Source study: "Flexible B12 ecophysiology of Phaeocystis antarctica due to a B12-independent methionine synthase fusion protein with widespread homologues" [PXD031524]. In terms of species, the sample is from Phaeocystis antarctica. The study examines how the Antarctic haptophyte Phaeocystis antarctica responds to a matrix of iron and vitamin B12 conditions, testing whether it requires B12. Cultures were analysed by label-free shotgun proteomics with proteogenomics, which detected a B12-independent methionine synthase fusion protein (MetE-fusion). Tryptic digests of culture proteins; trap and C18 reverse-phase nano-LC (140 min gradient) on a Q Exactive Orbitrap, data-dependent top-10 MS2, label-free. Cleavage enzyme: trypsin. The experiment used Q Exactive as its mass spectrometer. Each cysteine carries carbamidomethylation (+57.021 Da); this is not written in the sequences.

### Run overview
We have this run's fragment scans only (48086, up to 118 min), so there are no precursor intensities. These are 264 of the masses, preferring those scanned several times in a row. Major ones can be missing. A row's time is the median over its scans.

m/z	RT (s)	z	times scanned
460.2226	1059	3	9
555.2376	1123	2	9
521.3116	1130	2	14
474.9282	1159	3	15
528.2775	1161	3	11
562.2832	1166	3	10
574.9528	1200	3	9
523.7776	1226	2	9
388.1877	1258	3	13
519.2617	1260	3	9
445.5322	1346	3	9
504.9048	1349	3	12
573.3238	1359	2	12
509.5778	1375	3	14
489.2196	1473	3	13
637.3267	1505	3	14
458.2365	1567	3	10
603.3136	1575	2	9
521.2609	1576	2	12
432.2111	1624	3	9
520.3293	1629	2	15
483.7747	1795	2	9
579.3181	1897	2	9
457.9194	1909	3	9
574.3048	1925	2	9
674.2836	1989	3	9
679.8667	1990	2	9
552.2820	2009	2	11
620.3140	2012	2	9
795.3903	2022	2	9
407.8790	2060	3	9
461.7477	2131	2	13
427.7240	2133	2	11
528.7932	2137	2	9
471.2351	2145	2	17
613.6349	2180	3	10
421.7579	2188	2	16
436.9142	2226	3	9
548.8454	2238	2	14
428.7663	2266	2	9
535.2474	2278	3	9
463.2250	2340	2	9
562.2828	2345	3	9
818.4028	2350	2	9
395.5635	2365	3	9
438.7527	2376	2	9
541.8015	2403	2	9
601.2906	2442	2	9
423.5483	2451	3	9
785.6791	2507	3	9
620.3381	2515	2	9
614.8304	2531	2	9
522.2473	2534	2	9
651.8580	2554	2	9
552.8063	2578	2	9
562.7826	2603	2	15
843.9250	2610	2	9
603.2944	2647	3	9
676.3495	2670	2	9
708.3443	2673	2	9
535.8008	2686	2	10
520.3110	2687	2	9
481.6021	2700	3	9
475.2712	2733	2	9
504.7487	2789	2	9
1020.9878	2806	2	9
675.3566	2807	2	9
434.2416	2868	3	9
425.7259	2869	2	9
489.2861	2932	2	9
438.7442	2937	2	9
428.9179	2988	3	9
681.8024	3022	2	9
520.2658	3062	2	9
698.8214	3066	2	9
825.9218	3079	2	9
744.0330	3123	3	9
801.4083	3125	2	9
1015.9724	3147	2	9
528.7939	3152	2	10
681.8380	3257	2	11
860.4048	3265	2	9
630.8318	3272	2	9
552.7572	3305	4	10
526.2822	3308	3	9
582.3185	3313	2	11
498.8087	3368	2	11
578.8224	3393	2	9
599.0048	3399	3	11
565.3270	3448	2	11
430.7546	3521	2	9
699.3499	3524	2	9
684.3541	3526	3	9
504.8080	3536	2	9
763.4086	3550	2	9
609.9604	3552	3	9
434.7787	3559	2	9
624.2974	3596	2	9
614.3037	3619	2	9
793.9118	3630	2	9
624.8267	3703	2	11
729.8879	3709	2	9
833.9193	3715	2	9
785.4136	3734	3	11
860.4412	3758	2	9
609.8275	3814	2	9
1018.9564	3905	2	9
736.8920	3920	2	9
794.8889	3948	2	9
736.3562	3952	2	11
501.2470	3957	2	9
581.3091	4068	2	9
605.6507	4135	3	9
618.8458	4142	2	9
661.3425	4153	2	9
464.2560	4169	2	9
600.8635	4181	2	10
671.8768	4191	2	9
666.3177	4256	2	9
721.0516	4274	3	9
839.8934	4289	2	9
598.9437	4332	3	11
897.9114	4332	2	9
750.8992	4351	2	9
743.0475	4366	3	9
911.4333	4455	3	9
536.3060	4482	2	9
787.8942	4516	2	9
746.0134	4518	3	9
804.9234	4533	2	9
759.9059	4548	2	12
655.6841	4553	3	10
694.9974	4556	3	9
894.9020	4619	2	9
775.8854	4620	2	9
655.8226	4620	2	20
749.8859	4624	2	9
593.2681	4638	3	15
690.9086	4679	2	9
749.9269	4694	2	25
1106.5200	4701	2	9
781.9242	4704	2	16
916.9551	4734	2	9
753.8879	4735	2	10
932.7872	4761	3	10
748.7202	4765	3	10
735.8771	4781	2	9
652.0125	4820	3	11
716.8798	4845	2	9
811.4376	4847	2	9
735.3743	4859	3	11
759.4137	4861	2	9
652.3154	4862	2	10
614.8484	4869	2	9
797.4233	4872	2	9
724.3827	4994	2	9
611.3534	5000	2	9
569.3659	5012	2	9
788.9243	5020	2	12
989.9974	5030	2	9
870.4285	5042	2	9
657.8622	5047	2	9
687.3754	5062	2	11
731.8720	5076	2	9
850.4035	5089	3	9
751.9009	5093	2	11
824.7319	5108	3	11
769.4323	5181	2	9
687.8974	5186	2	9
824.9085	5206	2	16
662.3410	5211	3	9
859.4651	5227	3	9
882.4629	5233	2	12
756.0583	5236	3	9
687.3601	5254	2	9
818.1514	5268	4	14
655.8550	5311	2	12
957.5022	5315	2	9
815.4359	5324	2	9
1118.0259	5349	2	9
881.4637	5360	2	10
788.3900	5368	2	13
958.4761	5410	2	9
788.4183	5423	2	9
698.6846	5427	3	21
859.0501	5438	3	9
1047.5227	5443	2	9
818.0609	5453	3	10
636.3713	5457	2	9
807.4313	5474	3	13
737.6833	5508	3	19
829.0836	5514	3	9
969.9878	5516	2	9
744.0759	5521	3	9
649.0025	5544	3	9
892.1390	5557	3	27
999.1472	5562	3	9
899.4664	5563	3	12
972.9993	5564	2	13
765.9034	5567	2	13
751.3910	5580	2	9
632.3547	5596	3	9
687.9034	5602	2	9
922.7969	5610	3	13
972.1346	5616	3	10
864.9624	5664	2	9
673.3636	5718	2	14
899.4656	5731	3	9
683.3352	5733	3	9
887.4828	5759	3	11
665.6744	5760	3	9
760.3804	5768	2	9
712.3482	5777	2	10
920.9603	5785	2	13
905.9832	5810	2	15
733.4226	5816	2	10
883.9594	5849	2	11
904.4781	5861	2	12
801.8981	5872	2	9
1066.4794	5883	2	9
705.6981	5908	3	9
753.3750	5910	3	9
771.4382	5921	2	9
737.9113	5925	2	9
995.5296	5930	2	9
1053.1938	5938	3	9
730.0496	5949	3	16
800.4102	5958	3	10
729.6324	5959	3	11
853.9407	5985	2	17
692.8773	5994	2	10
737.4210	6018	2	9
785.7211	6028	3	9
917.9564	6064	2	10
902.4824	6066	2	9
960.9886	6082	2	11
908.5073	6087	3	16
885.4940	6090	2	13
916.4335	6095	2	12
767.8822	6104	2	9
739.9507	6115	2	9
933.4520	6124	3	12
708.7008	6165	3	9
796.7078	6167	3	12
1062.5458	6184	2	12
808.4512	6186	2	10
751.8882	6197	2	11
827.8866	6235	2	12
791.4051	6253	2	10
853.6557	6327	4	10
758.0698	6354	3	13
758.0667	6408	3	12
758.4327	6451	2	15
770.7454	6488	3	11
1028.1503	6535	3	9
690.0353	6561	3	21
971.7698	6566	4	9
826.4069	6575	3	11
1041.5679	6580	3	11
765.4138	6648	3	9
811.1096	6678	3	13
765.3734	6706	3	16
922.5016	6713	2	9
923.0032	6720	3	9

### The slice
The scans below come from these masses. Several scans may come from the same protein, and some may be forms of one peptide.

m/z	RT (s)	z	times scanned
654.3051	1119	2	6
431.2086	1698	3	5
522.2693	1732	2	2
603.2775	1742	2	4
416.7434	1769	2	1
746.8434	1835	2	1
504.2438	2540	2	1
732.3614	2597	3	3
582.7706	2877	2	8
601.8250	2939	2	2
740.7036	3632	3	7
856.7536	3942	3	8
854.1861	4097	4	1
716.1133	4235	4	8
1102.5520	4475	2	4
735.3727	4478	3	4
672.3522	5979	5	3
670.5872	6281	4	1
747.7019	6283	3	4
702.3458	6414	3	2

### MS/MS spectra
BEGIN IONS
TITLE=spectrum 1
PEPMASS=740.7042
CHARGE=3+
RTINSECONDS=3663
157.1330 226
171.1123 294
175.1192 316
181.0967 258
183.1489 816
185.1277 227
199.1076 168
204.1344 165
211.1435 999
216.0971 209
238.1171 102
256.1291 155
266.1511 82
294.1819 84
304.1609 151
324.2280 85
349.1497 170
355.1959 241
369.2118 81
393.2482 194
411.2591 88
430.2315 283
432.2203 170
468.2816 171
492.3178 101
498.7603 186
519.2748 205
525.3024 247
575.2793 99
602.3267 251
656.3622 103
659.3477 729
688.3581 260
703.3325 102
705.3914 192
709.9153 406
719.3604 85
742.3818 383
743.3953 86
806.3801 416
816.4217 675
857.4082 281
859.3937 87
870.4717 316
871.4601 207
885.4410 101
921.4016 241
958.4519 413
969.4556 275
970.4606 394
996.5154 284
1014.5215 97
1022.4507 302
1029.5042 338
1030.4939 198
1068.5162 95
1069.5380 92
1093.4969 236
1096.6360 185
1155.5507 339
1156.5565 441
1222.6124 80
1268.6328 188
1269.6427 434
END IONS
Fragment ions: 175.1192: y1, 304.1609: y2, 432.2203: y3, 602.3267: y5, 659.3477: y6, 806.3801: y7, 921.4016: y8, 1022.4507: y9, 1093.4969: y10, 211.1435: b2, 369.2118: b4, 468.2816: b5, 525.3024: b6, 688.3581: b7, 816.4217: b8, 1014.5215: b10, 742.3818: y7-64, 857.4082: y8-64, 958.4519: y9-64, 996.5154: b10-18, 183.1489: a2, 157.1330: LA-28 internal, 171.1123: AV internal, 181.0967: PT-18 internal, 185.1277: LA internal, 199.1076: PT internal, 238.1171: PSA-18 internal, 256.1291: PSA internal, 349.1497: GYQ internal, 355.1959: PSAV internal, 575.2793: PSAVGY internal
Proposed peptide: IPSAVGYQPTLATDM[+15.9949]GGLQER [99%]

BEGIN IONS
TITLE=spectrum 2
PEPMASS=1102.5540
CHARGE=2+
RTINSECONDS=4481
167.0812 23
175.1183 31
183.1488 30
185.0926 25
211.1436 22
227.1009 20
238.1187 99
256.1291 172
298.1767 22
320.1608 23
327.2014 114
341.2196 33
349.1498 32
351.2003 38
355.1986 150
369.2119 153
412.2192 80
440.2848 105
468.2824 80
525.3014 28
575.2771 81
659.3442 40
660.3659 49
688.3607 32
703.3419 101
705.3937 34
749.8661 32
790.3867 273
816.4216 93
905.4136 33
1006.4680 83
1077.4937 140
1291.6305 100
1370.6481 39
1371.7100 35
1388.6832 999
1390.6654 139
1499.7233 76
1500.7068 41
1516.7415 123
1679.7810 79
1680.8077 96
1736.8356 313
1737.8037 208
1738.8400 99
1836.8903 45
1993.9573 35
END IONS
Compared with scan 1, the neutral mass is about 16.00 Da lighter. Shared peaks include that scan's b2, b4, b5, b6, b7, b8, y1 and y6. Shifted by that mass: scan 1's y7 to 790.3867, y8 to 905.4136, y9 to 1006.4680, y10 to 1077.4937.
Fragment ions: 175.1183: y1, 659.3442: y6, 790.3867: y7, 905.4136: y8, 1006.4680: y9, 1077.4937: y10, 1291.6305: y12, 1388.6832: y13, 1516.7415: y14, 1679.7810: y15, 1736.8356: y16, 1993.9573: y19, 211.1436: b2, 298.1767: b3, 369.2119: b4, 468.2824: b5, 525.3014: b6, 688.3607: b7, 816.4216: b8, 1499.7233: y14-17, 749.8661: y14-18^2, 351.2003: b4-18, 183.1488: a2, 341.2196: a4, 440.2848: a5, 660.3659: a7, 167.0812: PS-18 internal, 185.0926: PS internal, 238.1187: PSA-18 internal, 256.1291: PSA internal, 320.1608: VGY internal, 349.1498: GYQ internal, 355.1986: PSAV internal, 412.2192: PSAVG internal, 575.2771: PSAVGY internal
Proposed peptide: IPSAVGYQPTLATDMGGLQER [99%]

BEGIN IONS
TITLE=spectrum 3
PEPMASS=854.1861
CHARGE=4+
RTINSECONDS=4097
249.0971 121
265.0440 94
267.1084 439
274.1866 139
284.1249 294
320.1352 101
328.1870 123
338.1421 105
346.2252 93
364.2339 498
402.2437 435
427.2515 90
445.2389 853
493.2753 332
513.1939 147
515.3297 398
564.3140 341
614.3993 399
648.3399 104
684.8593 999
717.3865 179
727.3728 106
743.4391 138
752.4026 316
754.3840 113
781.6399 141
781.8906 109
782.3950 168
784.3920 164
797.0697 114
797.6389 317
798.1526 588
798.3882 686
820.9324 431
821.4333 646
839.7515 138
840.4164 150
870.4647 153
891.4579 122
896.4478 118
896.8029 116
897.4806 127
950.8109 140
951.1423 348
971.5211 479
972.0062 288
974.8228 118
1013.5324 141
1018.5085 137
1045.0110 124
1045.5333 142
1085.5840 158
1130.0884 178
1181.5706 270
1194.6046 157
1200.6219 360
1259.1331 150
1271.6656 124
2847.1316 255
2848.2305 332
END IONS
Fragment ions: 445.2389: y5, 752.4026: y15^2, 820.9324: y16^2, 870.4647: y17^2, 971.5211: y19^2, 1130.0884: y22^2, 1194.6046: y23^2, 1259.1331: y24^2, 839.7515: y24^3, 896.4478: y26^3, 950.8109: y27^3, 797.6389: y30^4, 364.2339: b3, 493.2753: b4, 564.3140: b5, 727.3728: b6, 784.3920: b7, 897.4806: b8, 346.2252: b3-18, 320.1352: HEA-18 internal, 338.1421: HEA internal, 821.4333: y16^2 iso1, 951.1423: y27^3 iso1
Proposed peptide: IIHEAYGIEEGLM[+15.9949]TTVHATTATQK[+42.0470]TVDGPSGK [30%]; or other [70%]

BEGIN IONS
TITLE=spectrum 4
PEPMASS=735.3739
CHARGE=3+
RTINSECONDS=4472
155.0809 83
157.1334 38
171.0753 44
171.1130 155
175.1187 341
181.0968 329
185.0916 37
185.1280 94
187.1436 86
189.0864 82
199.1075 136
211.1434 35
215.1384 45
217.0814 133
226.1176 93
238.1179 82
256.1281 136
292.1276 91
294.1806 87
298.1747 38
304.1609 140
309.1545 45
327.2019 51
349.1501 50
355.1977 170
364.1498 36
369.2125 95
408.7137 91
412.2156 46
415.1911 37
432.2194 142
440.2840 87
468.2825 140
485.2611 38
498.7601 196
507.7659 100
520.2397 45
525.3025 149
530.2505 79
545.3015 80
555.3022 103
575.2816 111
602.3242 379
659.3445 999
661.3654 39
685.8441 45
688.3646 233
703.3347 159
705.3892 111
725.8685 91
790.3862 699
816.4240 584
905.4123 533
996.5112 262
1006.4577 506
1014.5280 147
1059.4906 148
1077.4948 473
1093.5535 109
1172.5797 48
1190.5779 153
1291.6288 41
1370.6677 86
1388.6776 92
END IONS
Same neutral mass as scan 2, in a different charge state and at about the same time. The peaks in common include that scan's y1, y6, y7, y8, y9, y10, y12 and y13.
Fragment ions: 175.1187: y1, 304.1609: y2, 432.2194: y3, 545.3015: y4, 602.3242: y5, 659.3445: y6, 790.3862: y7, 905.4123: y8, 1006.4577: y9, 1077.4948: y10, 1190.5779: y11, 1291.6288: y12, 1388.6776: y13, 211.1434: b2, 298.1747: b3, 369.2125: b4, 468.2825: b5, 525.3025: b6, 688.3646: b7, 816.4240: b8, 1014.5280: b10, 415.1911: y3-17, 1059.4906: y10-18, 530.2505: y10-18^2, 1172.5797: y11-18, 1370.6677: y13-18, 685.8441: y13-18^2, 996.5112: b10-18, 440.2840: a5, 157.1334: LA-28 internal, 171.1130: AV internal, 181.0968: PT-18 internal, 185.0916: PS internal, 185.1280: LA internal, 187.1436: TL-28 internal, 189.0864: TD-28 internal, 199.1075: PT internal, 215.1384: TL internal, 217.0814: TD internal, 226.1176: QP internal, 238.1179: PSA-18 internal, 256.1281: PSA internal, 292.1276: YQ internal, 349.1501: GYQ internal, 355.1977: PSAV internal, 412.2156: PSAVG internal, 575.2816: PSAVGY internal
Proposed peptide: IPSAVGYQPTLATDMGGLQER [99%]

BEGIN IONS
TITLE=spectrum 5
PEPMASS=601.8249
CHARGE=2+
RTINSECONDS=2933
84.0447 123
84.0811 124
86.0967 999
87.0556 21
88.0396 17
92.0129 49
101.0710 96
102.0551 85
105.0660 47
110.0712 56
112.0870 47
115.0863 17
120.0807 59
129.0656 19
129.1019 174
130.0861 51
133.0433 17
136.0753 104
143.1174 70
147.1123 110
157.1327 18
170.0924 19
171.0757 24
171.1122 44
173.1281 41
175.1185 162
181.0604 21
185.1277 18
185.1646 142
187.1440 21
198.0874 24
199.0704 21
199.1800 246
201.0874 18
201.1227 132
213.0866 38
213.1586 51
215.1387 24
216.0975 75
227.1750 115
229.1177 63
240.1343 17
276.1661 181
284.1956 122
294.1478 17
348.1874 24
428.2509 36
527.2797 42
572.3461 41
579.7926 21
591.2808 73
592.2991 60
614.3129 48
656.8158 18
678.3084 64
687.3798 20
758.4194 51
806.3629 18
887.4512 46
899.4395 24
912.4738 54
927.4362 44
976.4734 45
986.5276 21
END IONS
Fragment ions: 147.1123: y1, 294.1478: y2, 591.2808: y5, 678.3084: y6, 806.3629: y7, 976.4734: y9, 227.1750: b2, 284.1956: b3, 129.1019: y1-18, 130.0861: y1-17, 527.2797: y5-64, 614.3129: y6-64, 912.4738: y9-64, 199.1800: a2, 84.0447: imm E-18, 84.0811: imm K-17, 86.0967: imm L/I, 101.0710: imm Q, 102.0551: imm E
Proposed peptide: LLGLQSPEAM[+15.9949]K [99%]

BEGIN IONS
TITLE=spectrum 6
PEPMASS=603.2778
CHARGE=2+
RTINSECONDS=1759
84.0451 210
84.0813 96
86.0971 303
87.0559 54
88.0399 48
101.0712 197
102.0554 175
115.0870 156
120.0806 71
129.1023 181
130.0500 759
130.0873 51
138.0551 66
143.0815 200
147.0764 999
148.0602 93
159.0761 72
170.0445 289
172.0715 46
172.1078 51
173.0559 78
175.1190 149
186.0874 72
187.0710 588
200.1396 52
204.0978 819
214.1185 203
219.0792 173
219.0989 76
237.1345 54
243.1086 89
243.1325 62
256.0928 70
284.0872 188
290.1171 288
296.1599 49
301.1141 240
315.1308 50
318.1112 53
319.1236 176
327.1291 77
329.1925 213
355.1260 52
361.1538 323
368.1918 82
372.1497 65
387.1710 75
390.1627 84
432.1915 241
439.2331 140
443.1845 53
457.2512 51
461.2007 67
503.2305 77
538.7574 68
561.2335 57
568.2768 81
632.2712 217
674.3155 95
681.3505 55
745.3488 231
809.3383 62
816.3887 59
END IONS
Fragment ions: 147.0764: y1, 204.0978: y2, 319.1236: y3, 390.1627: y4, 461.2007: y5, 143.0815: b2, 214.1185: b3, 361.1538: b4, 432.1915: b5, 503.2305: b6, 632.2712: b7, 745.3488: b8, 816.3887: b9, 130.0500: y1-17, 186.0874: y2-18, 187.0710: y2-17, 301.1141: y3-18, 372.1497: y4-18, 443.1845: y5-18, 368.1918: b5-64, 439.2331: b6-64, 568.2768: b7-64, 115.0870: a2, 173.0559: DG internal, 219.0792: AM[+15.9949] internal, 243.1325: EL internal, 290.1171: AAM[+15.9949] internal, 315.1308: AADG internal, 84.0451: imm E-18, 86.0971: imm L/I, 88.0399: imm D, 101.0712: imm Q, 102.0554: imm E
Proposed peptide: AAAM[+15.9949]AAELAADGQ [99%]

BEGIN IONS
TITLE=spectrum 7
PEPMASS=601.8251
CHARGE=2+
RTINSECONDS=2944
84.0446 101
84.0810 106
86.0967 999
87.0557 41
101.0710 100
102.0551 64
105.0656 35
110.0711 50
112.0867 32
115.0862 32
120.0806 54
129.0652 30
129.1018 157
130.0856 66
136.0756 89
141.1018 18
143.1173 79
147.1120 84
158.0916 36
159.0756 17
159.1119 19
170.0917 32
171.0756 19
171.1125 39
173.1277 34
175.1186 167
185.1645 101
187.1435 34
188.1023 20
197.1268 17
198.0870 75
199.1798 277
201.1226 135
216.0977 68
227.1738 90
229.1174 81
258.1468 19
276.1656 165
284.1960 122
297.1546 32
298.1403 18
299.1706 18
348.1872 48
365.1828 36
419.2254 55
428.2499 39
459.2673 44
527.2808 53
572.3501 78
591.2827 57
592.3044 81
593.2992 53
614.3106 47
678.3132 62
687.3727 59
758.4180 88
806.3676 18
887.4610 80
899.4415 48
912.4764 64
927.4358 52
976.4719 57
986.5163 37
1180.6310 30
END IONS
The same precursor as scan 5 and at about the same time. Recurring here: scan 5's b2, b3, y1, y5, y6, y7 and y9.
Fragment ions: 147.1120: y1, 365.1828: y3, 591.2827: y5, 678.3132: y6, 806.3676: y7, 976.4719: y9, 227.1738: b2, 284.1960: b3, 129.1018: y1-18, 130.0856: y1-17, 527.2808: y5-64, 614.3106: y6-64, 912.4764: y9-64, 199.1798: a2, 298.1403: PEA internal, 299.1706: GLQ internal, 84.0446: imm E-18, 84.0810: imm K-17, 86.0967: imm L/I, 101.0710: imm Q, 102.0551: imm E
Proposed peptide: LLGLQSPEAM[+15.9949]K [99%]

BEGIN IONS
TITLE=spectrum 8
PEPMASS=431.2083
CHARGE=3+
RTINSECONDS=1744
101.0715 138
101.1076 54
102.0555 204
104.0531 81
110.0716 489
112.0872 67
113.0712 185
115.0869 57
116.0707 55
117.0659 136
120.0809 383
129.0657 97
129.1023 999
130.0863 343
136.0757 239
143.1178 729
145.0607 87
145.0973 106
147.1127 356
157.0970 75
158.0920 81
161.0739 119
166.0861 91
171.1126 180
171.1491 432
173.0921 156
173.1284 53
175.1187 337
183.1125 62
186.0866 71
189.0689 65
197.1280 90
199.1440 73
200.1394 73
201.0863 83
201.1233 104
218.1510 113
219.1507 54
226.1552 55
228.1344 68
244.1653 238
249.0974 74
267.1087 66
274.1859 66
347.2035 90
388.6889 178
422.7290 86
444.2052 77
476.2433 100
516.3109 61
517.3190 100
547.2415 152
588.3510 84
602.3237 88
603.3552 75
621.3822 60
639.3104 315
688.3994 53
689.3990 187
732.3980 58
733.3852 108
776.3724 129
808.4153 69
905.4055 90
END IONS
Fragment ions: 175.1187: y1, 347.2035: y3, 476.2433: y4, 639.3104: y5, 776.3724: y6, 388.6889: y6^2, 905.4055: y7, 547.2415: y9^2, 199.1440: b2, 158.0920: y1-17, 444.2052: y7-18^2, 171.1491: a2, 102.0555: imm E, 104.0531: imm M, 110.0716: imm H, 112.0872: imm R-17, 136.0757: imm Y
Proposed peptide: VVGMEHYETAR [99%]

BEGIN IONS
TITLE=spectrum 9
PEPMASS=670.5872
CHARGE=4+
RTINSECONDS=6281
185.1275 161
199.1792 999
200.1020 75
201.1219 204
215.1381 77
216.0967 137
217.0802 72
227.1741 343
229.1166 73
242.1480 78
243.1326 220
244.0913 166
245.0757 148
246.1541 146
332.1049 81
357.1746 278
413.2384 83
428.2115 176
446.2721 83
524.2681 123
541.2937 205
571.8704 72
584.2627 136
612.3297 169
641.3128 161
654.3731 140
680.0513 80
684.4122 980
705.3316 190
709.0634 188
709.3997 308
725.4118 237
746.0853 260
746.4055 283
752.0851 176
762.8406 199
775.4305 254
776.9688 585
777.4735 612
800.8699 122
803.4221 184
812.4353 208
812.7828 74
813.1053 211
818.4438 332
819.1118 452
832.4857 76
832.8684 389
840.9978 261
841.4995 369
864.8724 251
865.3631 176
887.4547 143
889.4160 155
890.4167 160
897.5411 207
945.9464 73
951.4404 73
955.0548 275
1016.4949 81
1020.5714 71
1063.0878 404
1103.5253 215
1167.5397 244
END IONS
Fragment ions: 246.1541: y2, 446.2721: y4, 951.4404: y8, 1167.5397: y10, 584.2627: y10^2, 705.3316: y12^2, 762.8406: y13^2, 864.8724: y15^2, 185.1275: b2, 428.2115: b4, 541.2937: b5, 654.3731: b6, 725.4118: b7, 887.4547: y8-64, 1016.4949: y9-64, 1103.5253: y10-64, 832.8684: y15-64^2, 524.2681: b5-17
Proposed peptide: ALQDIIAILGM[+15.9949]DELSEDDKM[+15.9949]TVAR [99%]

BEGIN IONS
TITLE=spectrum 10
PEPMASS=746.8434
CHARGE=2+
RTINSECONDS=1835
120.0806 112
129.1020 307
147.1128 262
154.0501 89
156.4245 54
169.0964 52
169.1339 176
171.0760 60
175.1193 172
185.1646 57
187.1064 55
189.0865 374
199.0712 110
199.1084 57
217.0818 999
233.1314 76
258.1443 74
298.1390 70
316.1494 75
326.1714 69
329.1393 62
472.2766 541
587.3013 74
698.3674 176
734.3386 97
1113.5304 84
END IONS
Fragment ions: 147.1128: y1, 472.2766: y4, 587.3013: y5, 734.3386: y6, 217.0818: b2, 316.1494: b3, 129.1020: y1-18, 258.1443: y2-18, 199.0712: b2-18, 298.1390: b3-18, 189.0865: a2, 169.0964: VS-18 internal, 187.1064: VS internal, 326.1714: PVE internal
Proposed peptide: SEVSEQVM[+15.9949]DPVEK [99%]

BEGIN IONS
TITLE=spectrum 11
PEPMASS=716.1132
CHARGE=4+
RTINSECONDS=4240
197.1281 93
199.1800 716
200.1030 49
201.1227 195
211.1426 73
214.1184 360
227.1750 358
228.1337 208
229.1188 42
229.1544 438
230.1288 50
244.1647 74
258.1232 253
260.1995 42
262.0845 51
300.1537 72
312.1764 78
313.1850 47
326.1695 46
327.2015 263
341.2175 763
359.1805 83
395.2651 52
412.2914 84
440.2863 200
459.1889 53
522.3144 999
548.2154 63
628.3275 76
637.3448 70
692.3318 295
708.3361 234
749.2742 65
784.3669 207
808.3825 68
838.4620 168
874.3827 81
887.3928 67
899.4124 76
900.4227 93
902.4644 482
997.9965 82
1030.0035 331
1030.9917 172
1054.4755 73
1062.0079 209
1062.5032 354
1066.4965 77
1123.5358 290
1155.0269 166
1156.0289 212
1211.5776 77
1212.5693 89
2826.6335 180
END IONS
Fragment ions: 312.1764: y2, 522.3144: y4, 637.3448: y5, 784.3669: y6, 899.4124: y15^2, 1062.0079: y18^2, 708.3361: y18^3, 1155.0269: y20^2, 1211.5776: y21^2, 227.1750: b2, 341.2175: b3, 440.2863: b4, 1030.0035: y18-64^2, 199.1800: a2, 412.2914: a4, 200.1030: AQ internal, 201.1227: ID-28 internal, 211.1426: PI internal, 214.1184: NV internal, 228.1337: IN internal, 229.1188: ID internal, 300.1537: IGE internal, 326.1695: PID internal, 327.2015: INV internal, 1062.5032: y18^2 iso1
Proposed peptide: IINVIGEPIDERGPIDM[+15.9949]AQM[+15.9949]DPIHR [90%]

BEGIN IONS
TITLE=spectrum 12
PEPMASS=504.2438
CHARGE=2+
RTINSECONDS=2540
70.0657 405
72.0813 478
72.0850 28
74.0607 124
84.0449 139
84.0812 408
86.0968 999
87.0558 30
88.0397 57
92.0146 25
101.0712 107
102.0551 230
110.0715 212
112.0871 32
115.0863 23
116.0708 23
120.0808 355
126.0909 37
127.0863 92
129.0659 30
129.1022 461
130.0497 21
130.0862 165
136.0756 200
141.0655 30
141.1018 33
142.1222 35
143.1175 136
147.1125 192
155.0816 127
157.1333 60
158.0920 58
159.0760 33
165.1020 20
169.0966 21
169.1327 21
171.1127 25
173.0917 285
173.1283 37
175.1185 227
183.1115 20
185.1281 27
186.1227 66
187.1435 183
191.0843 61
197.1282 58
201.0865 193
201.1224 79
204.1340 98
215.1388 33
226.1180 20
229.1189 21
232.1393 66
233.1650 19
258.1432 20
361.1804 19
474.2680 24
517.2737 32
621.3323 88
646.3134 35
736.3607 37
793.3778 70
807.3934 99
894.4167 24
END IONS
Fragment ions: 175.1185: y1, 232.1393: y2, 361.1804: y3, 474.2680: y4, 621.3323: y5, 736.3607: y6, 807.3934: y7, 201.0865: b2, 158.0920: y1-17, 173.0917: a2, 84.0449: imm E-18, 86.0968: imm L/I, 88.0397: imm D, 102.0551: imm E, 112.0871: imm R-17, 120.0808: imm F
Proposed peptide: AEADFLEGR [99%]

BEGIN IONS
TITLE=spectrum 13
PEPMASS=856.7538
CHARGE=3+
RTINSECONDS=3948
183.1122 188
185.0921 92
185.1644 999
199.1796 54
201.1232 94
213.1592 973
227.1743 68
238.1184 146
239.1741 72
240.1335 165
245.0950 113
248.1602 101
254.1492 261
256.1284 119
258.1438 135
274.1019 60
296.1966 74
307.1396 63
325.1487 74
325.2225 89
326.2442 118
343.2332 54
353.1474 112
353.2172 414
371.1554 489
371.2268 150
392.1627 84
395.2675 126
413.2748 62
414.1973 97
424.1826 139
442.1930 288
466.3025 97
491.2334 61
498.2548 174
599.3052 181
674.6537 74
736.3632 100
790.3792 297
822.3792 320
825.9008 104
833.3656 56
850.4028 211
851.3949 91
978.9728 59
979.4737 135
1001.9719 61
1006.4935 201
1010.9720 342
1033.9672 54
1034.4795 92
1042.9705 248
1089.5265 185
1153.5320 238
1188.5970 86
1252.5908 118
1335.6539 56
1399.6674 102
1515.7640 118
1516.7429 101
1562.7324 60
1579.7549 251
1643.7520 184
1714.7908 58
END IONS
Fragment ions: 248.1602: y2, 498.2548: y4, 599.3052: y5, 736.3632: y6, 850.4028: y7, 1006.4935: y9, 1153.5320: y10, 1252.5908: y11, 1399.6674: y12, 1643.7520: y14, 822.3792: y14^2, 1714.7908: y15, 1042.9705: y19^2, 213.1592: b2, 326.2442: b3, 413.2748: b4, 1089.5265: y10-64, 1188.5970: y11-64, 1579.7549: y14-64, 790.3792: y14-64^2, 1010.9720: y19-64^2, 1033.9672: y19-18^2, 395.2675: b4-18, 466.3025: b5-18, 185.1644: a2, 183.1122: IS-18 internal, 185.0921: PS internal, 199.1796: II-28 internal, 201.1232: IS internal, 227.1743: II internal, 238.1184: SAP-18 internal, 245.0950: PM[+15.9949] internal, 256.1284: SAP internal, 274.1019: SAD internal, 371.1554: PSAD internal, 392.1627: PM[+15.9949]F internal, 442.1930: PSADA internal, 491.2334: PM[+15.9949]FV internal
Proposed peptide: VIISAPSADAPM[+15.9949]FVM[+15.9949]GVNHTSYTK [99%]

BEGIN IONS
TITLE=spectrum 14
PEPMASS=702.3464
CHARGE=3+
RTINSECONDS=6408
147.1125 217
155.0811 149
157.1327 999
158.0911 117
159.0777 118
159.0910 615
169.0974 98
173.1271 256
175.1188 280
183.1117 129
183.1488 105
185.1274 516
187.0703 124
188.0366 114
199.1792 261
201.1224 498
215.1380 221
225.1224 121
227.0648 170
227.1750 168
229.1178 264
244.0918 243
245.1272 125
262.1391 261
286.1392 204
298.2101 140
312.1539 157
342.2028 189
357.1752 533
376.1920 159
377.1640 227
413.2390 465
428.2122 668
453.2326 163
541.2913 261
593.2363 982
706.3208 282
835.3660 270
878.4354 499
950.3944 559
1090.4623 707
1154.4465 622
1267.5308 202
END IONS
Against scan 9, this peptide measures about 574.30 Da lighter. Shared peaks include that scan's b2, b4 and b5. Moved by the same mass: scan 9's y10 to 593.2363 (y5 here).
Fragment ions: 147.1125: y1, 262.1391: y2, 377.1640: y3, 593.2363: y5, 706.3208: y6, 835.3660: y7, 950.3944: y8, 1154.4465: y10, 1267.5308: y11, 185.1274: b2, 428.2122: b4, 541.2913: b5, 157.1327: a2, 173.1271: LS-28 internal, 183.1117: LS-18 internal, 199.1792: II-28 internal, 201.1224: LS internal, 227.1750: II internal, 229.1178: DI internal, 244.0918: QD internal, 298.2101: IIA internal, 342.2028: DII internal, 357.1752: LQD internal, 413.2390: DIIA internal
Proposed peptide: ALQDIIAILGM[+15.9949]DELSEDDK [99%]

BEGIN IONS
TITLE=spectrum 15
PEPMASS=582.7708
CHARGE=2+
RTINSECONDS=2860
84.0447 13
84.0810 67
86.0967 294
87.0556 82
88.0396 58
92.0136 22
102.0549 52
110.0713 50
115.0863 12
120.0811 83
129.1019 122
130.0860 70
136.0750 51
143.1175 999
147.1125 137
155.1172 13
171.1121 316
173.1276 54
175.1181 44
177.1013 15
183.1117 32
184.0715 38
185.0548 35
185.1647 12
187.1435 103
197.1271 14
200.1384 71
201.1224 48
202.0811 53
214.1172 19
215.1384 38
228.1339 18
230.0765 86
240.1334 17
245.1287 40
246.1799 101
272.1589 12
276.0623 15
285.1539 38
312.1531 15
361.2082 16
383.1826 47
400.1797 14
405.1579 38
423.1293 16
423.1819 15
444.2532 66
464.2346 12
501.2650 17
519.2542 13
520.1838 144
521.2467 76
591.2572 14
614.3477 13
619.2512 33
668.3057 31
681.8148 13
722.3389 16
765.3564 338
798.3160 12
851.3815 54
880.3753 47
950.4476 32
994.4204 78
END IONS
Fragment ions: 147.1125: y1, 246.1799: y2, 361.2082: y3, 668.3057: y5, 765.3564: y6, 383.1826: y6^2, 880.3753: y7, 994.4204: y8, 171.1121: b2, 285.1539: b3, 400.1797: b4, 129.1019: y1-18, 130.0860: y1-17, 143.1175: a2, 202.0811: ND-28 internal, 214.1172: VN internal, 230.0765: ND internal, 245.1287: PF internal, 276.0623: CD internal, 405.1579: PFC internal, 423.1293: FCD internal, 520.1838: DPFC internal, 619.2512: PFCDV internal, 84.0810: imm K-17, 87.0556: imm N, 88.0396: imm D, 120.0811: imm F
Proposed peptide: AVNDPFCDVK [99%]

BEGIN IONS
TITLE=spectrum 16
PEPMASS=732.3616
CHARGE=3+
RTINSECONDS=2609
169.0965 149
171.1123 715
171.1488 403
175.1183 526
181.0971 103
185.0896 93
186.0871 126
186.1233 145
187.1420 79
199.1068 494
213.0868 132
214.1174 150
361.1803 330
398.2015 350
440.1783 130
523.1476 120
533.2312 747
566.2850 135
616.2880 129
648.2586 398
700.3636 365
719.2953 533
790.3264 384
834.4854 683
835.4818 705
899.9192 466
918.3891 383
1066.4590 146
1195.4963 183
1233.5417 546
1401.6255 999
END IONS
Fragment ions: 175.1183: y1, 361.1803: y3, 181.0971: y3^2, 533.2312: y5, 648.2586: y6, 719.2953: y7, 790.3264: y8, 918.3891: y10, 1233.5417: y13, 1401.6255: y15, 899.9192: y19^2, 171.1488: a2, 169.0965: PA internal, 171.1123: PT-28 internal, 185.0896: PD-28 internal, 186.1233: GK internal, 199.1068: PT internal, 213.0868: PD internal, 214.1174: AAA internal, 398.2015: PDGK internal
Proposed peptide: VVPTPDGKPAPAFGAAADGDADR [90%]

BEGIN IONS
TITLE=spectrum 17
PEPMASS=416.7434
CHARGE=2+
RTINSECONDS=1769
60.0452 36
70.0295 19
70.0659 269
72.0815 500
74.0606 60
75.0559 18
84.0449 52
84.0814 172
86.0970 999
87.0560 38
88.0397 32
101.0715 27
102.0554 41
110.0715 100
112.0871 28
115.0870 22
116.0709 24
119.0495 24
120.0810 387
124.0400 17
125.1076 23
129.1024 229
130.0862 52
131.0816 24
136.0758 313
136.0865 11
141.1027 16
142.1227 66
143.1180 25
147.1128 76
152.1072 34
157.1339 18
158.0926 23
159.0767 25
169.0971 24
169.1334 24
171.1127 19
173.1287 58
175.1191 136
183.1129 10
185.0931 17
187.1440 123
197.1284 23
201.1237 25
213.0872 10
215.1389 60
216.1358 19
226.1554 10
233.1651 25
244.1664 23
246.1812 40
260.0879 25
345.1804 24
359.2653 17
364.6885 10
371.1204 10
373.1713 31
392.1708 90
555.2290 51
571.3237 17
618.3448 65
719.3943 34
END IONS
Fragment ions: 147.1128: y1, 246.1812: y2, 359.2653: y3, 618.3448: y6, 719.3943: y7, 215.1389: b2, 129.1024: y1-18, 130.0862: y1-17, 197.1284: b2-18, 187.1440: a2, 244.1664: a3, 131.0816: TG-28 internal, 159.0767: TG internal, 260.0879: GSD internal, 373.1713: GSDL internal, 60.0452: imm S, 72.0815: imm V, 74.0606: imm T, 84.0814: imm K-17, 86.0970: imm L/I, 88.0397: imm D
Proposed peptide: LTGSDLVK [80%]; or other [20%]

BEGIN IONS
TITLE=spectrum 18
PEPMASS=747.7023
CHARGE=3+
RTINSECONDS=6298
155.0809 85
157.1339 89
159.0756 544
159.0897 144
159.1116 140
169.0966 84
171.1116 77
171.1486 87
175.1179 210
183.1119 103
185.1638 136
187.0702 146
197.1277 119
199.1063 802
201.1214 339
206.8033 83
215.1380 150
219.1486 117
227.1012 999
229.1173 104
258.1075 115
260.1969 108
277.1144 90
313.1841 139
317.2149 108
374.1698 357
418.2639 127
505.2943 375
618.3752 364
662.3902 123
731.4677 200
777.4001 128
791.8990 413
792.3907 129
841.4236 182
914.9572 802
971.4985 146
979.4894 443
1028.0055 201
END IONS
Fragment ions: 260.1969: y2, 317.2149: y3, 159.1116: y3^2, 418.2639: y4, 505.2943: y5, 618.3752: y6, 731.4677: y7, 791.8990: y14^2, 841.4236: y15^2, 914.9572: y16^2, 979.4894: y17^2, 1028.0055: y18^2, 187.0702: b2, 201.1214: y4-17^2, 159.0756: a2, 169.0966: AP internal, 171.1116: GI internal, 199.1063: PE-28 internal, 227.1012: PE internal, 229.1173: VE internal, 258.1075: EQ internal, 277.1144: EF internal, 374.1698: PEF internal
Proposed peptide: DAPEFVEQSVEQEILSTGIK plus a sodium ion in place of a proton (+21.982 Da), site not determined [90%]

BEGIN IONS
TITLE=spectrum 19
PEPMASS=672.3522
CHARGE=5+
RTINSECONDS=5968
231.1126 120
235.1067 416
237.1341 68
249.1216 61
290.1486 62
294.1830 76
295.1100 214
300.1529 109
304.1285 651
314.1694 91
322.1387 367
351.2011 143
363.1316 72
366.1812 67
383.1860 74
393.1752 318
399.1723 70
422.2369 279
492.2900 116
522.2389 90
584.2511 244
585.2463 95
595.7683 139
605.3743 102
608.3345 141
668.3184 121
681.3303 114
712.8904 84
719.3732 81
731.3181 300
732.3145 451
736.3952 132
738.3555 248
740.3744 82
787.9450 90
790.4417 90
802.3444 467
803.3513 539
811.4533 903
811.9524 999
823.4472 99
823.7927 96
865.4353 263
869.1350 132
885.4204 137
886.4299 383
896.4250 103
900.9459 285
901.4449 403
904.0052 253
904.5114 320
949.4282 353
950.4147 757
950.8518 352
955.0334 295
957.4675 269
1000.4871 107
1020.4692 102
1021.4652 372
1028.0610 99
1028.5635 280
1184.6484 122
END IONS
Fragment ions: 294.1830: y2, 351.2011: y3, 422.2369: y4, 608.3345: y6, 736.3952: y7, 865.4353: y8, 811.4533: y15^2, 904.0052: y17^2, 1028.0610: y19^2, 1184.6484: y22^2, 295.1100: b2, 595.7683: b10^2, 719.3732: y7-17, 231.1126: b2-64, 522.2389: b9-18^2, 300.1529: VAE internal, 314.1694: AEI internal, 363.1316: M[+15.9949]SQ internal, 681.3303: PFHVAE internal, 811.9524: y15^2 iso1, 904.5114: y17^2 iso1
Proposed peptide: FM[+15.9949]SQPFHVAEIFTGKPGK[+28.0313]FVSLEQSVAGFK [35%]; or other [65%]

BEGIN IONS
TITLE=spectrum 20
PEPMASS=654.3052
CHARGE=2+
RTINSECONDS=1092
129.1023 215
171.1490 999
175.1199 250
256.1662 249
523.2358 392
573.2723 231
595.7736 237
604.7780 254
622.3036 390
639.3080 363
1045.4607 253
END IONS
Fragment ions: 175.1199: y1, 639.3080: y5, 604.7780: y10^2, 256.1662: b3, 595.7736: y10-18^2, 171.1490: a2, 622.3036: precursor-64^2
Proposed peptide: VVGM[+15.9949]EHYETAR [90%]

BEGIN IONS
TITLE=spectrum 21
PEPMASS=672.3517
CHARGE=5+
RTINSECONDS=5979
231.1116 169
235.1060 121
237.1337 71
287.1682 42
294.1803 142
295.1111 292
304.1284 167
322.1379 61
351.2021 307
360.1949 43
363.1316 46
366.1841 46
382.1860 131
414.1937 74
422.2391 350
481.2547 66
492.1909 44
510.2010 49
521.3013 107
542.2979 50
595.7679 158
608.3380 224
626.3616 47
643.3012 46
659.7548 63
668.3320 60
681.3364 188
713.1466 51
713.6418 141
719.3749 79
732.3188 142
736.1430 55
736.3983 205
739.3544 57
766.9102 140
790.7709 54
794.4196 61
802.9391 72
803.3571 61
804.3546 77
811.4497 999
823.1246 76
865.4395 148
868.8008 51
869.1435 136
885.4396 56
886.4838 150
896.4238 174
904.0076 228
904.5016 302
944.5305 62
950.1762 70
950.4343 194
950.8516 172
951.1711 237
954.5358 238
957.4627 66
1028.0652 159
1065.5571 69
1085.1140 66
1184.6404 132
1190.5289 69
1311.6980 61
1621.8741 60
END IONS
Fragment ions: 294.1803: y2, 351.2021: y3, 422.2391: y4, 608.3380: y6, 736.3983: y7, 865.4395: y8, 1065.5571: y10, 1311.6980: y12, 811.4497: y15^2, 904.0076: y17^2, 954.5358: y18^2, 1028.0652: y19^2, 1184.6404: y22^2, 823.1246: y23^3, 950.1762: y26^3, 295.1111: b2, 510.2010: b4, 1190.5289: b10, 595.7679: b10^2, 719.3749: y7-17, 481.2547: y9-17^2, 802.9391: y15-17^2, 231.1116: b2-64, 492.1909: b4-18, 643.3012: b11-18^2, 237.1337: HV internal, 363.1316: M[+15.9949]SQ internal, 382.1860: PFH internal, 681.3364: PFHVAE internal, 904.5016: y17^2 iso1
Proposed peptide: FM[+15.9949]SQPFHVAEIFTGKPGK[+28.0313]FVSLEQSVAGFK [85%]; or other [15%]

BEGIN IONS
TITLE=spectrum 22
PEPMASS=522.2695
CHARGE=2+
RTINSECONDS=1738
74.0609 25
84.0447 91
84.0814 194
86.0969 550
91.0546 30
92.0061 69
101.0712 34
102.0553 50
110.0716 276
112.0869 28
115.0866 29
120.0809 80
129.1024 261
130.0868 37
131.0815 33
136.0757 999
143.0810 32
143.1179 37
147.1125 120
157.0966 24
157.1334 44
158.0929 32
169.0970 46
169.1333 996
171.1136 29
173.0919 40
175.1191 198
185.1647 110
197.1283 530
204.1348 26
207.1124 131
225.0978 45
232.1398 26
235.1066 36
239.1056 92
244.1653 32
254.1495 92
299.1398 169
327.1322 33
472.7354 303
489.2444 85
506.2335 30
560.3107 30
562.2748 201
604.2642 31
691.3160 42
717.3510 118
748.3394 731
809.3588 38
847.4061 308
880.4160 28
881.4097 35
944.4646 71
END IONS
Fragment ions: 175.1191: y1, 232.1398: y2, 562.2748: y5, 691.3160: y6, 748.3394: y7, 847.4061: y8, 944.4646: y9, 472.7354: y9^2, 197.1283: b2, 158.0929: y1-17, 169.1333: a2, 129.1024: VG-28 internal, 143.1179: LG-28 internal, 157.0966: VG internal, 171.1136: LG internal, 254.1495: PVG internal, 84.0447: imm E-18, 86.0969: imm L/I, 102.0553: imm E, 112.0869: imm R-17
Proposed peptide: VPVGEGCLGR [99%]

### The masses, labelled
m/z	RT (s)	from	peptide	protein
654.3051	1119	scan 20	VVGM[+15.9949]EHYETAR	ATP synthase subunit beta (A0A7S0I4T9)
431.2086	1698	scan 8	VVGMEHYETAR	ATP synthase subunit beta (A0A7S0I4T9)
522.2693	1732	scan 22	VPVGEGCLGR	ATP synthase subunit beta (A0A7S0I4T9)
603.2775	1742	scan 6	AAAM[+15.9949]AAELAADGQ	ATP synthase subunit beta (A0A7S0I4T9)
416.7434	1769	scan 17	LTGSDLVK (uncertain)	Sugar phosphate transporter domain-containing protein (A0A7S0HHM2), if the peptide is right
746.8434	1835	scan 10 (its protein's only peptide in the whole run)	SEVSEQVM[+15.9949]DPVEK	NADH dehydrogenase [ubiquinone] iron-sulfur protein 4, mitochondrial (A0A7S0EV83) (rests on one peptide)
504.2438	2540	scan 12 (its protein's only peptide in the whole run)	AEADFLEGR	H(+)-exporting diphosphatase (A0A7S0E1N3) (rests on one peptide)
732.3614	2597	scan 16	VVPTPDGKPAPAFGAAADGDADR	phosphoglucomutase (alpha-D-glucose-1,6-bisphosphate-dependent) (A0A7S0EQS2)
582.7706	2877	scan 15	AVNDPFCDVK	Glyceraldehyde-3-phosphate dehydrogenase (A0A7S0ELY2)
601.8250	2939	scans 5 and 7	LLGLQSPEAM[+15.9949]K	Sugar phosphate transporter domain-containing protein (A0A7S0HHM2)
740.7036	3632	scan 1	IPSAVGYQPTLATDM[+15.9949]GGLQER	ATP synthase subunit beta (A0A7S0I4T9)
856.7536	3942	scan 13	VIISAPSADAPM[+15.9949]FVM[+15.9949]GVNHTSYTK	Glyceraldehyde-3-phosphate dehydrogenase (A0A7S0ELY2)
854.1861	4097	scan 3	IIHEAYGIEEGLM[+15.9949]TTVHATTATQK[+42.0470]TVDGPSGK (only a guess)	Glyceraldehyde-3-phosphate dehydrogenase (A0A7S0ELY2), if the peptide is right
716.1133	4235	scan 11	IINVIGEPIDERGPIDM[+15.9949]AQM[+15.9949]DPIHR	ATP synthase subunit beta (A0A7S0I4T9)
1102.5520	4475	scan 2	IPSAVGYQPTLATDMGGLQER	ATP synthase subunit beta (A0A7S0I4T9)
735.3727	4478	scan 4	IPSAVGYQPTLATDMGGLQER	ATP synthase subunit beta (A0A7S0I4T9)
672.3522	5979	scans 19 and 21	FM[+15.9949]SQPFHVAEIFTGKPGK[+28.0313]FVSLEQSVAGFK	ATP synthase subunit beta (A0A7S0I4T9)
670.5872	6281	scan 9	ALQDIIAILGM[+15.9949]DELSEDDKM[+15.9949]TVAR	ATP synthase subunit beta (A0A7S0I4T9)
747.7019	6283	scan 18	DAPEFVEQSVEQEILSTGIK + a sodium ion in place of a proton (+21.982 Da) (site open)	ATP synthase subunit beta (A0A7S0I4T9)
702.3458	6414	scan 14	ALQDIIAILGM[+15.9949]DELSEDDK	ATP synthase subunit beta (A0A7S0I4T9)

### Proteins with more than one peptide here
- Scans 1, 2, 4, 6, 8, 9, 11, 14, 18, 20, 21 and 22: 9 peptides of ATP synthase subunit beta (PANT1444_LOCUS20575, A0A7S0I4T9). These scans cover residues 102-156, 292-312, 379-389, 400-423, 430-459 and 487-499 of its 499 residues. Scan 19 may belong here too.
- Scans 13 and 15: 2 peptides of Glyceraldehyde-3-phosphate dehydrogenase (PANT1444_LOCUS10261, A0A7S0ELY2). These scans cover residues 32-41 and 121-144 of its 339 residues. Scan 3 may belong here too.